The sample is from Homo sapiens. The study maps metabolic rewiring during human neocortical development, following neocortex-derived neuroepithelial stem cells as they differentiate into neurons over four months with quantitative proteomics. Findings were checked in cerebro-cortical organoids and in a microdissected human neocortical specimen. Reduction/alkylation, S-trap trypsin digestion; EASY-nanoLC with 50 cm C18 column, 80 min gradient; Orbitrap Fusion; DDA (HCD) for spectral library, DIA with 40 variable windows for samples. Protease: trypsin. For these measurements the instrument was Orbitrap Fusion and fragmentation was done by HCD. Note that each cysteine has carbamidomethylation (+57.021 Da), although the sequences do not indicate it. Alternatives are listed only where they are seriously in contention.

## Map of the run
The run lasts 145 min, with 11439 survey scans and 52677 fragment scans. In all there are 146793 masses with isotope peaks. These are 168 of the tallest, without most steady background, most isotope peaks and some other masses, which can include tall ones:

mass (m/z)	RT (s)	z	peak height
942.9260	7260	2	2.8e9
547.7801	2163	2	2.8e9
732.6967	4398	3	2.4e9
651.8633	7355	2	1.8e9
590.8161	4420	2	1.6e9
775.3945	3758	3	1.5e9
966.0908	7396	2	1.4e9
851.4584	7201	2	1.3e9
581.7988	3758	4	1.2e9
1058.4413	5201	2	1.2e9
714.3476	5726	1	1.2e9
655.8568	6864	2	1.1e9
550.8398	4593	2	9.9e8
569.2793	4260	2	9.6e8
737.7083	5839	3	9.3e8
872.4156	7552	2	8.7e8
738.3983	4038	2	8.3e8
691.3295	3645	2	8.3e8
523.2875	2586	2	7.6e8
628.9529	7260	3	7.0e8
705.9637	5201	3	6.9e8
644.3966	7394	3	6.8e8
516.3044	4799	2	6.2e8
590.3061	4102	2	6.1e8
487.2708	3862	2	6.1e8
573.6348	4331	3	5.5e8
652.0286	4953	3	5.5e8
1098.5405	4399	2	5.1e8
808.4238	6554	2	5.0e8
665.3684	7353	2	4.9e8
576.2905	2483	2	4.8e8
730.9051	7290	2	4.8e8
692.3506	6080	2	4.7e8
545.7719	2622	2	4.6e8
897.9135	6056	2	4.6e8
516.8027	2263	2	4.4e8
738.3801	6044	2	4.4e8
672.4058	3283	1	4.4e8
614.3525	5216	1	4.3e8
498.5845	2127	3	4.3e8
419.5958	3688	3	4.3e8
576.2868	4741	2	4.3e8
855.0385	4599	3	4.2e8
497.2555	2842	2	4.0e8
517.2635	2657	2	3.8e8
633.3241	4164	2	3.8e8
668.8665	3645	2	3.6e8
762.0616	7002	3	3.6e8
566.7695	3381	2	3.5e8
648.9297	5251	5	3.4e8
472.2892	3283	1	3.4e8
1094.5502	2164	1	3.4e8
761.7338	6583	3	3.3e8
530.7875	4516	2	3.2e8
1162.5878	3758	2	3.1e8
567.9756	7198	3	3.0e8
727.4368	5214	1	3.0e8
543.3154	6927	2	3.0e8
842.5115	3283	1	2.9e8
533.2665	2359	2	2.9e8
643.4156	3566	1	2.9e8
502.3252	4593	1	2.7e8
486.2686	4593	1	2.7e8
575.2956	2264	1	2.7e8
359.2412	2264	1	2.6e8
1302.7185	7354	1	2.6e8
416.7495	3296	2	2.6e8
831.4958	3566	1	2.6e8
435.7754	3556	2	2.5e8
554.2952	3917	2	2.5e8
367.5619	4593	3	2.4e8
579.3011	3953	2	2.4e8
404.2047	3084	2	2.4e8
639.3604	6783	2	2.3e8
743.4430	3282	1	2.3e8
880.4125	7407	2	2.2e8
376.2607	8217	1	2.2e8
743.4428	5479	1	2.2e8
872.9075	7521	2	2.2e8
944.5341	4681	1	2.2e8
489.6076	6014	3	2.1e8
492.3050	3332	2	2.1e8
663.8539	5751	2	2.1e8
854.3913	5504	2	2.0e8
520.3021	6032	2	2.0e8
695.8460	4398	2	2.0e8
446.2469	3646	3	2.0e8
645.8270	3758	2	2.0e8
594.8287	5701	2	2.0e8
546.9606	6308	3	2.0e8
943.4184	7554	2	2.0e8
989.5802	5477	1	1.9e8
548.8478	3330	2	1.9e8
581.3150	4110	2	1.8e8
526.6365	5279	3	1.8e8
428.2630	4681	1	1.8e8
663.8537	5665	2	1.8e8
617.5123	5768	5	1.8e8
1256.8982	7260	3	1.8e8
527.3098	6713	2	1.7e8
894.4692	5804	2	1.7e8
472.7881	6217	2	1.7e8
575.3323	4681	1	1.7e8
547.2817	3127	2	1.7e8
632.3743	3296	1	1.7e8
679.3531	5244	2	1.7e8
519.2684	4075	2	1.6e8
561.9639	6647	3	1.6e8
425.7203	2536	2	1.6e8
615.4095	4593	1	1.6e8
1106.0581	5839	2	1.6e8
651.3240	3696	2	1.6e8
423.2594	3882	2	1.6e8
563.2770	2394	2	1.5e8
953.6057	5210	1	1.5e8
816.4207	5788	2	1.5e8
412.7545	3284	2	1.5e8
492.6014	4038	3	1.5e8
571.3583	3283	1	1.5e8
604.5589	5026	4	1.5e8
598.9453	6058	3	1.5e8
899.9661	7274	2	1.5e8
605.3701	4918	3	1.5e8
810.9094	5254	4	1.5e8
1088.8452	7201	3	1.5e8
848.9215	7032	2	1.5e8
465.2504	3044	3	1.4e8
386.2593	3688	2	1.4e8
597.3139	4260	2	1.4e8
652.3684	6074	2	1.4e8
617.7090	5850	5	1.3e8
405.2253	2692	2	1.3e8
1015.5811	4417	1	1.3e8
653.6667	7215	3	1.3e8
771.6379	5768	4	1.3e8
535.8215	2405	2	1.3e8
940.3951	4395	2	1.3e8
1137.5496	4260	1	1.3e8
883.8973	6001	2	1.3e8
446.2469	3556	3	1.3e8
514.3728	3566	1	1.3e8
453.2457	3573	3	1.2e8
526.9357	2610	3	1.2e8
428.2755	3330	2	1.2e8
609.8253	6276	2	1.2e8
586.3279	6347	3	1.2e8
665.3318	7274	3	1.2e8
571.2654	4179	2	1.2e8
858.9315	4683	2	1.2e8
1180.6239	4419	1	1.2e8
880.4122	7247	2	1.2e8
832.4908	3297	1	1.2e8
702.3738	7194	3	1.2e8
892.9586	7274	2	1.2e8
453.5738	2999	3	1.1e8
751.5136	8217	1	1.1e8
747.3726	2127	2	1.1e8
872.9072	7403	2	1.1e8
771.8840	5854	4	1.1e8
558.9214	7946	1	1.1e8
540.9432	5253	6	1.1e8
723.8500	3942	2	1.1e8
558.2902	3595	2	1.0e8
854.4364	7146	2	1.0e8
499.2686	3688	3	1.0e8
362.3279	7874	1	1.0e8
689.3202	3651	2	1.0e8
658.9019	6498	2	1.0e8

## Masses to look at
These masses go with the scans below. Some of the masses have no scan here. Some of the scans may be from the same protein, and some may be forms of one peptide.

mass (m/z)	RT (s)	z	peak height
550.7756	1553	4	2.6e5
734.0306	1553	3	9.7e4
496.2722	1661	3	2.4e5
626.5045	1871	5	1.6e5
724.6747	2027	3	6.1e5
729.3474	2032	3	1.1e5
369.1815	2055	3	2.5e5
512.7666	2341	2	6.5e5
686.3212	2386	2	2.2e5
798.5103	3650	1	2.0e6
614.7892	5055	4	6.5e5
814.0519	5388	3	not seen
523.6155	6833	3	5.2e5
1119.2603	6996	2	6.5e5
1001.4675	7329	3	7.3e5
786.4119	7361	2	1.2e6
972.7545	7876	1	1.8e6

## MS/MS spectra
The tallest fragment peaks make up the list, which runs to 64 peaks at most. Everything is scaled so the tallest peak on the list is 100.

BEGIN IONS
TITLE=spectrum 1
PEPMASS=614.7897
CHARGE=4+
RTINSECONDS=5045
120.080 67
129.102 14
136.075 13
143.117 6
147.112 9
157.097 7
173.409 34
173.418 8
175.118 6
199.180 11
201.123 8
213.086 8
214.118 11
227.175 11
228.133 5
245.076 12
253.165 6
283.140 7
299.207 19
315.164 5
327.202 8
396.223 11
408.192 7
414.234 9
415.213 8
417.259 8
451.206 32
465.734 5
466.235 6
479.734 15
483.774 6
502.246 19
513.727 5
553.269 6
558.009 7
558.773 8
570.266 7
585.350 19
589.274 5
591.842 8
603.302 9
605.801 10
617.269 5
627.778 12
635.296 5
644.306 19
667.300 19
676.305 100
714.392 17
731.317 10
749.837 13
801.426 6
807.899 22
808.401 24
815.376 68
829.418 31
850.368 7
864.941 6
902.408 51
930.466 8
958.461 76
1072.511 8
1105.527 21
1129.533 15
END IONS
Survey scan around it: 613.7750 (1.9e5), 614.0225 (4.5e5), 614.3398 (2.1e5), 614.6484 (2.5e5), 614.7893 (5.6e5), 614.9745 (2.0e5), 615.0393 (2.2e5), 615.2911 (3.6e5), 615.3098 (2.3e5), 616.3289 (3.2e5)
Peptide: LRFPAEDEFPDLSAHNN[+0.9840]HM[+15.9949]AK (90%); alternatively LRFPAEDEFPDLSAHN[+0.9840]NHM[+15.9949]AK (5%)
Same sequence; the site is what is uncertain.
Source protein: Creatine kinase B-type (CKB, P12277)
Matched peaks (top candidate): y12++ = 676.305, b8 = 958.461, F immonium = 120.080, y12+++ = 451.206, b7 = 829.418, b9 = 1105.527, y4 = 502.246, y12-H2O++ = 667.300, b5 = 585.350, y12-CH4SO++ = 644.306, b6 = 714.392, b8++ = 479.734, y1-H2O = 129.102, y13++ = 749.837, internal ED = 245.076, y11++ = 627.778, y6 = 731.317, y1 = 147.112, y2-NH3 = 201.123, b3 = 417.259, a8 = 930.466, internal PD = 213.086, b7++ = 415.213, y10++ = 570.266, b9++ = 553.269, a7 = 801.426, b2-NH3 = 253.165, y9++ = 513.727, y5 = 617.269

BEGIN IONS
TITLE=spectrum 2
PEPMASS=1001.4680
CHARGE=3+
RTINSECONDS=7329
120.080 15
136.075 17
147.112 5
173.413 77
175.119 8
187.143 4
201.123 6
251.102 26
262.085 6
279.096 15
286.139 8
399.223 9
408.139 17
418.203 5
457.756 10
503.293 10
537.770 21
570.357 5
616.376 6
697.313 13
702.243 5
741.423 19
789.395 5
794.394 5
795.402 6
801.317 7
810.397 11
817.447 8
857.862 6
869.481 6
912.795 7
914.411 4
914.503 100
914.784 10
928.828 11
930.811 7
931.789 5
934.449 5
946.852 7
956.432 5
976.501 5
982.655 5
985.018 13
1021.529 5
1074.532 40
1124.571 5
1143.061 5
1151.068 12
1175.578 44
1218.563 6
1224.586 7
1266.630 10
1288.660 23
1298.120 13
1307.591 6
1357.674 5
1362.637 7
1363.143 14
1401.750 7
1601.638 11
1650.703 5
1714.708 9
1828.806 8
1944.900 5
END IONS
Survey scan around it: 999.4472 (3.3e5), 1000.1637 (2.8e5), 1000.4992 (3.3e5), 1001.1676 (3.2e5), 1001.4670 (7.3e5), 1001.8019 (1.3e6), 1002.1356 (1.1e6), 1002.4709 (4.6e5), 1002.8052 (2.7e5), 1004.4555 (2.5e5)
Peptide: DYEFM[+15.9949]W[+31.9898]NPHLGYILTCPSNLGTGLR (85%)
Source protein: Creatine kinase B-type (CKB, P12277)
Matched peaks: y9 = 914.503, y11 = 1175.578, y10 = 1074.532, a2 = 251.102, y12 = 1288.660, y10++ = 537.770, Y immonium = 136.075, b3 = 408.139, b2 = 279.096, F immonium = 120.080, y23++ isotope = 1363.143, y22++ = 1298.120, y18++ = 985.018, y20++ = 1151.068, b12 = 1601.638, y5 = 503.293, y9++ = 457.756, b13 = 1714.708, y8 = 817.447, y1 = 175.119, y21++ = 1224.586, b12++ = 801.317, y23++ = 1362.637, y13 = 1401.750, internal TC = 262.085, b13++ = 857.862, y6 = 616.376, y18-NH3++ = 976.501, b5 = 702.243, b14++ = 914.411

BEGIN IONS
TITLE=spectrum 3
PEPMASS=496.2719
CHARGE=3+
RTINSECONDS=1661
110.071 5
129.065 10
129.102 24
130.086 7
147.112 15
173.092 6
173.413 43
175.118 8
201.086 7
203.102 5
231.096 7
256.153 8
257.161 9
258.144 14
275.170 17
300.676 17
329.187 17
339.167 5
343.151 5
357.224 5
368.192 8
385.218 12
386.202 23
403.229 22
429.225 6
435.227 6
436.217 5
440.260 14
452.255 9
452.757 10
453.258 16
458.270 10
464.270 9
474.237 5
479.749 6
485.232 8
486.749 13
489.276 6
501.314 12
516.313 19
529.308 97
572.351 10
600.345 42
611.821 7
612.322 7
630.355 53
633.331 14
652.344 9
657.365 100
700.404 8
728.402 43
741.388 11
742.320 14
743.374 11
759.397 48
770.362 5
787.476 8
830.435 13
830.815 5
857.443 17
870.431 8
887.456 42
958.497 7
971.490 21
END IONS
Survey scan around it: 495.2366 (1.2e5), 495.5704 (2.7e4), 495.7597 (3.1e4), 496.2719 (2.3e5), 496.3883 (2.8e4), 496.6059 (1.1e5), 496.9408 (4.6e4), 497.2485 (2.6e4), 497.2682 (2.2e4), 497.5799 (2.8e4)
Peptide: RTVTAAGAENIQQK (99%)
Source protein: Sister chromatid cohesion protein PDS5 homolog A (PDS5A, Q29RF7)
Matched peaks: b7 = 657.365, b5 = 529.308, y5 = 630.355, y6 = 759.397, b8 = 728.402, y8 = 887.456, b6 = 600.345, y1-H2O = 129.102, y3-NH3 = 386.202, y3 = 403.229, b10 = 971.490, y4 = 516.313, b6++ = 300.676, y2 = 275.170, b7++ = 329.187, b9 = 857.443, y1 = 147.112, y2-NH3 = 258.144, b4-H2O = 440.260, y7 = 830.435, a5 = 501.314, y3-H2O = 385.218, y6-H2O = 741.388, b4 = 458.270, internal AG = 129.065, a6 = 572.351, y2-H2O = 257.161, internal ENIQ = 485.232, b5-H2O++ = 256.153, y8-NH3 = 870.431, a8 = 700.404, internal AE = 201.086, y9 = 958.497, y1-NH3 = 130.086, b9++ = 429.225, internal TA = 173.092, y8-H2O++ = 435.227, y9++ = 479.749, b3 = 357.224

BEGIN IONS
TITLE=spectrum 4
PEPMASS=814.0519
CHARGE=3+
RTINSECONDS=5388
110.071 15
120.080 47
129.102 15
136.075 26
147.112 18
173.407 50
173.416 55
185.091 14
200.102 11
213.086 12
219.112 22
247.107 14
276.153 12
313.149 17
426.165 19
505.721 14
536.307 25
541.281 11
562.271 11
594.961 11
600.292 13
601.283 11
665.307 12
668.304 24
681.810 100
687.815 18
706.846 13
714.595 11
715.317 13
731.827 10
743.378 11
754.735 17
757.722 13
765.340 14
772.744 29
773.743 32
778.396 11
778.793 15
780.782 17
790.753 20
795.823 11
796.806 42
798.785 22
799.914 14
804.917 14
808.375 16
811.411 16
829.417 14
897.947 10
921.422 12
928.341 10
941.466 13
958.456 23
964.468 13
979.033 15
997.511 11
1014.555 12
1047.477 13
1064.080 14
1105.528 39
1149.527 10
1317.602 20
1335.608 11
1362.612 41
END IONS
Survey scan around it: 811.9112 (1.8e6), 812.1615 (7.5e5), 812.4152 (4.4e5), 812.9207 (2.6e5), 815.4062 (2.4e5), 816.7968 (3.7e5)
Against scan 1, the neutral mass is about 16.00 Da lighter. Recurring here: that scan's b7, b8, b9 and y1. Shifted by that mass, divided by the ion's charge: scan 1's y6 to 715.317, y9++ to 505.721, y10++ to 562.271, y12++ to 668.304.
Peptide: LRFPAEDEFPDLSAHN[+0.9840]NHMAK (70%); alternatively LRFPAEDEFPDLSAHNN[+0.9840]HMAK (20%)
Same sequence; the site is what is uncertain.
Source protein: Creatine kinase B-type (CKB, P12277)
Matched peaks (top candidate): F immonium = 120.080, b9 = 1105.528, y12++ = 668.304, b8 = 958.456, b11 = 1317.602, y1 = 147.112, b7-H2O = 811.411, parent-NH3+++ = 808.375, y1-H2O = 129.102, H immonium = 110.071, b7 = 829.417, y9++ = 505.721, y5 = 600.292, y6 = 715.317, b12-H2O++ = 706.846, y10++ = 562.271, y12 = 1335.608

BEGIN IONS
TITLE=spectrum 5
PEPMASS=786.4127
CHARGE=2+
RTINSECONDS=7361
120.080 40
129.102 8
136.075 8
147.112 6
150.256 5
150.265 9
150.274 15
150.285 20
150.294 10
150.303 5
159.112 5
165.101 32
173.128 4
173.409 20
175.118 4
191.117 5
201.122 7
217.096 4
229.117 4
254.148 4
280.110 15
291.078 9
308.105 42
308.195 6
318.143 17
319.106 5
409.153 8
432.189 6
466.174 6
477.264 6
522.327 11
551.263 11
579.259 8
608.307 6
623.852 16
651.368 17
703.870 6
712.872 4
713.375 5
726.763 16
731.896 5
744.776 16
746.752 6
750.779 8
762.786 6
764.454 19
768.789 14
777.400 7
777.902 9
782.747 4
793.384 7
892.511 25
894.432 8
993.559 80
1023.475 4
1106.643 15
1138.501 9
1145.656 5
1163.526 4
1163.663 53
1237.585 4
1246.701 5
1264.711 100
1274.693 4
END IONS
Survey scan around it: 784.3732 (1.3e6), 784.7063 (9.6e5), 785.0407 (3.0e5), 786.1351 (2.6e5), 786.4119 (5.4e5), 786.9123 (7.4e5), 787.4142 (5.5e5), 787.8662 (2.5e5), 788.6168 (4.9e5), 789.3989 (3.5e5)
Peptide: no reliable match

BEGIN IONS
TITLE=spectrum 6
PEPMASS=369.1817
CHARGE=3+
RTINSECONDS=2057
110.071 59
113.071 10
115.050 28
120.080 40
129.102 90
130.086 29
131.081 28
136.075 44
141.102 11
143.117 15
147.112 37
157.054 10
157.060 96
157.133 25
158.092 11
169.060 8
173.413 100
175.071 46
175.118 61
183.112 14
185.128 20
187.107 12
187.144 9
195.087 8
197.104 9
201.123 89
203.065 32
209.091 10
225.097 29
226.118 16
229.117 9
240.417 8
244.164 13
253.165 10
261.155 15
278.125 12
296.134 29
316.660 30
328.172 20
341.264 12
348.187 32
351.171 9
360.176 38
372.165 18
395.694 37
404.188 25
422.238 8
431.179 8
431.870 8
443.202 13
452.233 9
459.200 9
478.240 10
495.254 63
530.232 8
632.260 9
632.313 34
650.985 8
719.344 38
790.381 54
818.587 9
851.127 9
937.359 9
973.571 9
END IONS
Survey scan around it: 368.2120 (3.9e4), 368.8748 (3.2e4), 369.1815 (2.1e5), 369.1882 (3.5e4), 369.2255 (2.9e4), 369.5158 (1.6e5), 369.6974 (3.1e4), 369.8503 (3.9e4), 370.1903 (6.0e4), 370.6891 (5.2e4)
Peptide: SDIASHFSNK (99%)
Source protein: Activity-dependent neuroprotector homeobox protein (ADNP, Q9H2P0)
Matched peaks: y1-H2O = 129.102, y4 = 495.254, H immonium = 110.071, y7 = 790.381, a2 = 175.071, F immonium = 120.080, y6++ = 360.176, y6 = 719.344, y1 = 147.112, y7++ = 395.694, y5 = 632.313, b2 = 203.065, y3 = 348.187, y5++ = 316.660, internal ASH = 296.134, y1-NH3 = 130.086, y2++ = 131.081, internal SHF = 372.165, y2 = 261.155, internal ASHF = 443.202, internal ASH-H2O = 278.125, y6-H2O++ = 351.171, y8++ = 452.233, internal SHFS = 459.200

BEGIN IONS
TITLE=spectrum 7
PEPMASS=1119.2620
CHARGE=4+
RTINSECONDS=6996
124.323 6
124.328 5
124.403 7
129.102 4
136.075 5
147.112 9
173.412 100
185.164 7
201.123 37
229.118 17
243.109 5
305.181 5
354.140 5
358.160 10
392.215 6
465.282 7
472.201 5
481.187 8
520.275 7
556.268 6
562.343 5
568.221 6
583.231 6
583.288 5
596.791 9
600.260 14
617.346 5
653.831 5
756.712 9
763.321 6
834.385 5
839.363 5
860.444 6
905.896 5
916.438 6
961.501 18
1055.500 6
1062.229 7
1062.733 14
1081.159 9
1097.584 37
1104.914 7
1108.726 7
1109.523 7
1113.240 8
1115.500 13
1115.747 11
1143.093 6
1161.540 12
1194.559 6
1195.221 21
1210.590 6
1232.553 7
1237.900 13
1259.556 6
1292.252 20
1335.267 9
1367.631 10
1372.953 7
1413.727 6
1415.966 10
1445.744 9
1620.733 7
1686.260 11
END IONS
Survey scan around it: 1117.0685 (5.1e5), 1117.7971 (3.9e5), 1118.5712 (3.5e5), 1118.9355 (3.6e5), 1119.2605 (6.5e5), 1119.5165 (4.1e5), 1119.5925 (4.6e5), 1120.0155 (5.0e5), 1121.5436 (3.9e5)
Peptide: unassigned

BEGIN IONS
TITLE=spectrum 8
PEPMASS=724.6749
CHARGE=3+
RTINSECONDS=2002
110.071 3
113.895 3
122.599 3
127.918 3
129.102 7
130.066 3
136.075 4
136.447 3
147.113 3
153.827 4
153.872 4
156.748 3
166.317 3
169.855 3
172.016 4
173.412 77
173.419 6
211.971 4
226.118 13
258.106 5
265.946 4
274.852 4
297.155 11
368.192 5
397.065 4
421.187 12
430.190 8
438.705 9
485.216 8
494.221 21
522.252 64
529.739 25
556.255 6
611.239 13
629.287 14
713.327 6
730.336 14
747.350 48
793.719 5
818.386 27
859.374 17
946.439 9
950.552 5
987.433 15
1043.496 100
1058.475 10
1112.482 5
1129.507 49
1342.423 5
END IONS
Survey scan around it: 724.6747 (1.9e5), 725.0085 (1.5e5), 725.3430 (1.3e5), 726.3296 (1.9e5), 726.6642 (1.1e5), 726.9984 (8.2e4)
Peptide: KGEGDAATEQAAPQAPASSEEK (90%)
Source protein: Neuromodulin (GAP43, P17677)
Matched peaks: y10 = 1043.496, y10++ = 522.252, b12 = 1129.507, y7 = 747.350, y8 = 818.386, b11++ = 529.739, b10++ = 494.221, b9 = 859.374, b10 = 987.433, b8 = 730.336, b7 = 629.287, internal PQ = 226.118, b9-H2O++ = 421.187, b3-H2O = 297.155, b11 = 1058.475, y9 = 946.439, b10-H2O++ = 485.216, b9++ = 430.190, y1-H2O = 129.102, b12-H2O++ = 556.255, b15++ = 713.327, internal QAAP = 368.192, internal EQ = 258.106, b12-NH3 = 1112.482, y2-NH3++ = 130.066, y1 = 147.113

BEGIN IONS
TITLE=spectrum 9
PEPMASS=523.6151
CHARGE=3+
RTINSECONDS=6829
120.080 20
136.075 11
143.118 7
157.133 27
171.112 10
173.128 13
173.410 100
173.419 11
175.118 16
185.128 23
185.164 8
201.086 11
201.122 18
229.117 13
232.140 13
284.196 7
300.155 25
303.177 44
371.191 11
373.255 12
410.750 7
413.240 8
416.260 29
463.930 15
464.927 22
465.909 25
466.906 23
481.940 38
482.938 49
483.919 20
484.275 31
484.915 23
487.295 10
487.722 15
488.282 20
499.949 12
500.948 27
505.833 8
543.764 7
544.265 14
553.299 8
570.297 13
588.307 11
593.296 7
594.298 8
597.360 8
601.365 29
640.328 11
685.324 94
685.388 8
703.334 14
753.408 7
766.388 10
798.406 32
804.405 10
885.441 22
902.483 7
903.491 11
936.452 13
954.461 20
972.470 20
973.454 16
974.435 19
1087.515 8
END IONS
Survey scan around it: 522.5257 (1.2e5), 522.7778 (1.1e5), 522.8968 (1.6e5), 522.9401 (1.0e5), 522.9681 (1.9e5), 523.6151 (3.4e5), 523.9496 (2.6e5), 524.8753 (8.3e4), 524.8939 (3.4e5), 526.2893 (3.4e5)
Peptide: no peptide assigned

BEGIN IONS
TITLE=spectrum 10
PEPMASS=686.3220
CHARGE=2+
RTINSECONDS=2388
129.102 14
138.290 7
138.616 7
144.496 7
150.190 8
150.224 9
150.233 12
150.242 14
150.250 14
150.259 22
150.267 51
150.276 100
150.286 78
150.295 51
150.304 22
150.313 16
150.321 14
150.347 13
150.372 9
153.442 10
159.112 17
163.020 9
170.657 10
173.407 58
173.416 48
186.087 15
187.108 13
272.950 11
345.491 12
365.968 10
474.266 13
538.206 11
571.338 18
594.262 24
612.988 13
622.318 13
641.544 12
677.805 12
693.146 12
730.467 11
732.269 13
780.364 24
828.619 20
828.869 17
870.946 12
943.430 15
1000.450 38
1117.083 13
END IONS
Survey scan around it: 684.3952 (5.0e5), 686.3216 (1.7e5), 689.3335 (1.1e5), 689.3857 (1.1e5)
Peptide: SVGQGYSVGQSM[+15.9949]R (90%)
Source protein: Activity-dependent neuroprotector homeobox protein (ADNP, Q9H2P0)
Matched peaks: y9 = 1000.450, y5 = 594.262, y7 = 780.364, a2 = 159.112, y8 = 943.430, b2 = 187.108, parent-NH3++ = 677.805

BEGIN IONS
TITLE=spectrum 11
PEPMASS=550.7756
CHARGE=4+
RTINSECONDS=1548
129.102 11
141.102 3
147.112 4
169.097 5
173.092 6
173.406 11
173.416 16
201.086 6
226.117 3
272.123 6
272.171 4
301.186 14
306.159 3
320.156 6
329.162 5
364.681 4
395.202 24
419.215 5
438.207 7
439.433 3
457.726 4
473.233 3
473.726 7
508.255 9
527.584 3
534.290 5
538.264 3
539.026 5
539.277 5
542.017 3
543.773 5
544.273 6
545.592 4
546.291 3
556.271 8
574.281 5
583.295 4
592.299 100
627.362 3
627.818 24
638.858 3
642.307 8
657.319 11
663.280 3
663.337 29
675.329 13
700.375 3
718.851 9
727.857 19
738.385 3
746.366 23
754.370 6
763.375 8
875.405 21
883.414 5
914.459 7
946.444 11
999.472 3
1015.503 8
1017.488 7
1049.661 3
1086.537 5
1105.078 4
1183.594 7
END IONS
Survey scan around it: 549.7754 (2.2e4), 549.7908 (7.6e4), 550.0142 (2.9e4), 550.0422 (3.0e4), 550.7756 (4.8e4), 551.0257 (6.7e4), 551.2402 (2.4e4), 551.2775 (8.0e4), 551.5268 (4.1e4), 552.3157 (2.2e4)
Peptide: KGEGTTTAEAAPATGSKPDEPGK (99%)
Source protein: Neuromodulin (GAP43, P17677)
Matched peaks: y12++ = 592.299, y14++ = 663.337, y12+++ = 395.202, y13++ = 627.818, b8 = 746.366, b9 = 875.405, y15++ = 727.857, y3 = 301.186, b7 = 675.329, y1-H2O = 129.102, b7-H2O = 657.319, b10 = 946.444, y15-H2O++ = 718.851, y10++ = 508.255, y10 = 1015.503, y16++ = 763.375, b6-H2O = 556.271, y6 = 642.307, b11 = 1017.488, b10++ = 473.726, b9++ = 438.207, y12 = 1183.594, y9 = 914.459, internal AE = 201.086, internal AEA = 272.123, y16-H2O++ = 754.370, internal TA = 173.092, y11++ isotope = 544.273, b7-H2O++ = 329.162, y11 = 1086.537, y11++ = 543.773, b6 = 574.281, b2-NH3 = 169.097, y12-H2O++ = 583.295, b8-H2O++ = 364.681, y1 = 147.112, b5 = 473.233, a6 = 546.291, b11-H2O = 999.472

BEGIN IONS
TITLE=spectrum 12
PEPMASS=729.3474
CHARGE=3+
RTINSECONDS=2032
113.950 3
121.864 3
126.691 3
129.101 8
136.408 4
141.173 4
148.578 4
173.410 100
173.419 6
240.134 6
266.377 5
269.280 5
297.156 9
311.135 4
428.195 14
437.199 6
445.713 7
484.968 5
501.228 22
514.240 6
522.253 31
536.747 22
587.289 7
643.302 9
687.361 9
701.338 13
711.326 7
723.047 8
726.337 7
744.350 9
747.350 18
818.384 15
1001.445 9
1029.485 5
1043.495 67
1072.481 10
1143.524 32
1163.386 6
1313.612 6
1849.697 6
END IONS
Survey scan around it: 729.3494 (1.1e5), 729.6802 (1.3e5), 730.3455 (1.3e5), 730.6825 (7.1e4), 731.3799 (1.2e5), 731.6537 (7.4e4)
Peptide: KGEGD[+14.0157]AATEQAAPQAPASSEEK (20%); alternatively K[+14.0157]GEGDAATEQAAPQAPASSEEK (10%); alternatively KGE[+14.0157]GDAATEQAAPQAPASSEEK (5%)
Same sequence; the site is what is uncertain.
Source protein: Neuromodulin (GAP43, P17677), if the peptide is right
Matched peaks (top candidate): y10 = 1043.495, b12 = 1143.524, y10++ = 522.253, b5 = 501.228, b11++ = 536.747, y7 = 747.350, y8 = 818.384, b9-H2O++ = 428.195, b11 = 1072.481, b3-H2O = 297.156, b7 = 643.302, b10 = 1001.445, b8 = 744.350, y1-H2O = 129.101, b15-H2O++ = 711.326, b8-H2O = 726.337, b9++ = 437.199, internal AAP = 240.134

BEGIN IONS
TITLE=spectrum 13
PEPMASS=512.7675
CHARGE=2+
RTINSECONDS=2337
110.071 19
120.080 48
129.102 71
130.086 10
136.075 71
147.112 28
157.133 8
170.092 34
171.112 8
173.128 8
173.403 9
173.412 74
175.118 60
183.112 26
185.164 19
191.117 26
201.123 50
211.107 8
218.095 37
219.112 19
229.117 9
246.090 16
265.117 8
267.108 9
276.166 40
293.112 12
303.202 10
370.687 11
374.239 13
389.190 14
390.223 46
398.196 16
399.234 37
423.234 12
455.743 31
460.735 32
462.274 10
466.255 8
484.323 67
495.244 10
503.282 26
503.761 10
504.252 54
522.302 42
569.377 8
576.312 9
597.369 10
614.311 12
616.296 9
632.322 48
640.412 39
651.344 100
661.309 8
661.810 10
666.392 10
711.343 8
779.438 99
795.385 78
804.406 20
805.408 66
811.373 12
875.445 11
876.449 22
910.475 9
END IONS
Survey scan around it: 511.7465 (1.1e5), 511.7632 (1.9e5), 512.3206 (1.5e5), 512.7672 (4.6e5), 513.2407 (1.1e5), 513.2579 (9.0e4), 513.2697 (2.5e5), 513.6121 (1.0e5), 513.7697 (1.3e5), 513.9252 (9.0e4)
Peptide: NMKEVFTR (99%)
Source protein: Creatine kinase B-type (CKB, P12277)
Matched peaks: y5 = 651.344, y6 = 779.438, y1 = 175.118, parent-NH3++ = 504.252, F immonium = 120.080, y6++ = 390.223, y4 = 522.302, y2 = 276.166, a2 = 218.095, y7++ = 455.743, b2 = 246.090, y3 = 423.234, parent-H2O++ = 503.761, y7 = 910.475

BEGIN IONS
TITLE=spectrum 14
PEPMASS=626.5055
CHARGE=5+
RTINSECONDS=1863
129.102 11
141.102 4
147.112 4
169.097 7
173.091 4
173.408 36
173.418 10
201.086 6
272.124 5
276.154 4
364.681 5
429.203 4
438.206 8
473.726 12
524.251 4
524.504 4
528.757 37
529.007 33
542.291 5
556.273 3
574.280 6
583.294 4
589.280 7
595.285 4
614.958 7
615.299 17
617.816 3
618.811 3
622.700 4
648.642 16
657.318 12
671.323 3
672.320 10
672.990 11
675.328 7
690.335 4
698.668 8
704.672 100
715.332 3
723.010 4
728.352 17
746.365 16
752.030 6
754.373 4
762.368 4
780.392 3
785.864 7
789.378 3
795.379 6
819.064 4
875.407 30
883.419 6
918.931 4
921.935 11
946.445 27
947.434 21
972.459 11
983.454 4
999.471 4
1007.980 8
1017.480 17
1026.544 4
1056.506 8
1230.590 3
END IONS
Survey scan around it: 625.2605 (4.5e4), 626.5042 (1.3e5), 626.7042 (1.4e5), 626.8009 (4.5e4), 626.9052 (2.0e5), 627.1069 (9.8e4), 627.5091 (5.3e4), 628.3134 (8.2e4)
Compared with scan 11, this peptide measures about 928.42 Da heavier. Recurring here: that scan's b7, b8, b9, b9++, b10, b10++, b11 and y1. Shifted by that mass, divided by the ion's charge: that scan's y10++ to 972.459 (y19++ here), y11++ to 1007.980 (y20++ here), y12++ to 1056.506 (y21++ here), y12+++ to 704.672 (y21+++ here).
Peptide: KGEGTTTAEAAPATGSKPDEPGKAGETPSEEK (99%)
Source protein: Neuromodulin (GAP43, P17677)
Matched peaks: y21+++ = 704.672, b9 = 875.407, b10 = 946.445, y9 = 947.434, y22+++ = 728.352, b11 = 1017.480, y12++ = 615.299, b8 = 746.365, y19+++ = 648.642, b7-H2O = 657.318, b10++ = 473.726, y19++ = 972.459, y18++ = 921.935, y1-H2O = 129.102, b15++ = 672.320, y20++ = 1007.980, y21++ = 1056.506, b9++ = 438.206, b2-NH3 = 169.097, y5 = 589.280, y18+++ = 614.958, b7 = 675.328, y15++ = 785.864, y23+++ = 752.030, b6 = 574.280, internal AE = 201.086, b8-H2O++ = 364.681, internal PATGSK = 542.291, internal AEA = 272.124, b11-H2O = 999.471, y2 = 276.154, b9-H2O++ = 429.203, y1 = 147.112, y6 = 690.335, internal TA = 173.091, b6-H2O = 556.273

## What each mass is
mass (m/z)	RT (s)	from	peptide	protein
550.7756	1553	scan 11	KGEGTTTAEAAPATGSKPDEPGK	GAP43
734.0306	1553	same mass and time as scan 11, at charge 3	KGEGTTTAEAAPATGSKPDEPGK	GAP43
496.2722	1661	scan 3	RTVTAAGAENIQQK	PDS5A
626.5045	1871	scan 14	KGEGTTTAEAAPATGSKPDEPGKAGETPSEEK	GAP43
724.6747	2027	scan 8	KGEGDAATEQAAPQAPASSEEK	GAP43
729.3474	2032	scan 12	KGEGD[+14.0157]AATEQAAPQAPASSEEK (only a guess)	GAP43, if the peptide is right
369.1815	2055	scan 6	SDIASHFSNK	ADNP
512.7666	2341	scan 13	NMKEVFTR	CKB
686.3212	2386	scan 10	SVGQGYSVGQSM[+15.9949]R	ADNP
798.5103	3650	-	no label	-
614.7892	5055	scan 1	LRFPAEDEFPDLSAHNN[+0.9840]HM[+15.9949]AK (site uncertain)	CKB
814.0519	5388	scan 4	LRFPAEDEFPDLSAHN[+0.9840]NHMAK (site uncertain)	CKB
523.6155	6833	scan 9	no label	-
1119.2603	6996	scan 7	no label	-
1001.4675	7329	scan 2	DYEFM[+15.9949]W[+31.9898]NPHLGYILTCPSNLGTGLR	CKB
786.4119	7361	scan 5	no label	-
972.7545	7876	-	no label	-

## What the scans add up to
- Scans 1, 2, 4 and 13: 3 peptides of Creatine kinase B-type (CKB, P12277). These scans cover residues 12-32, 245-252 and 268-292 of its 381 residues.
- Scans 6 and 10: 2 peptides of Activity-dependent neuroprotector homeobox protein (ADNP, Q9H2P0). These scans cover residues 336-348 and 798-807 of its 1102 residues.
- Scans 8, 11 and 14: 3 peptides of Neuromodulin (GAP43, P17677). These scans cover residues 81-134 of its 238 residues. Scan 12 may belong here too.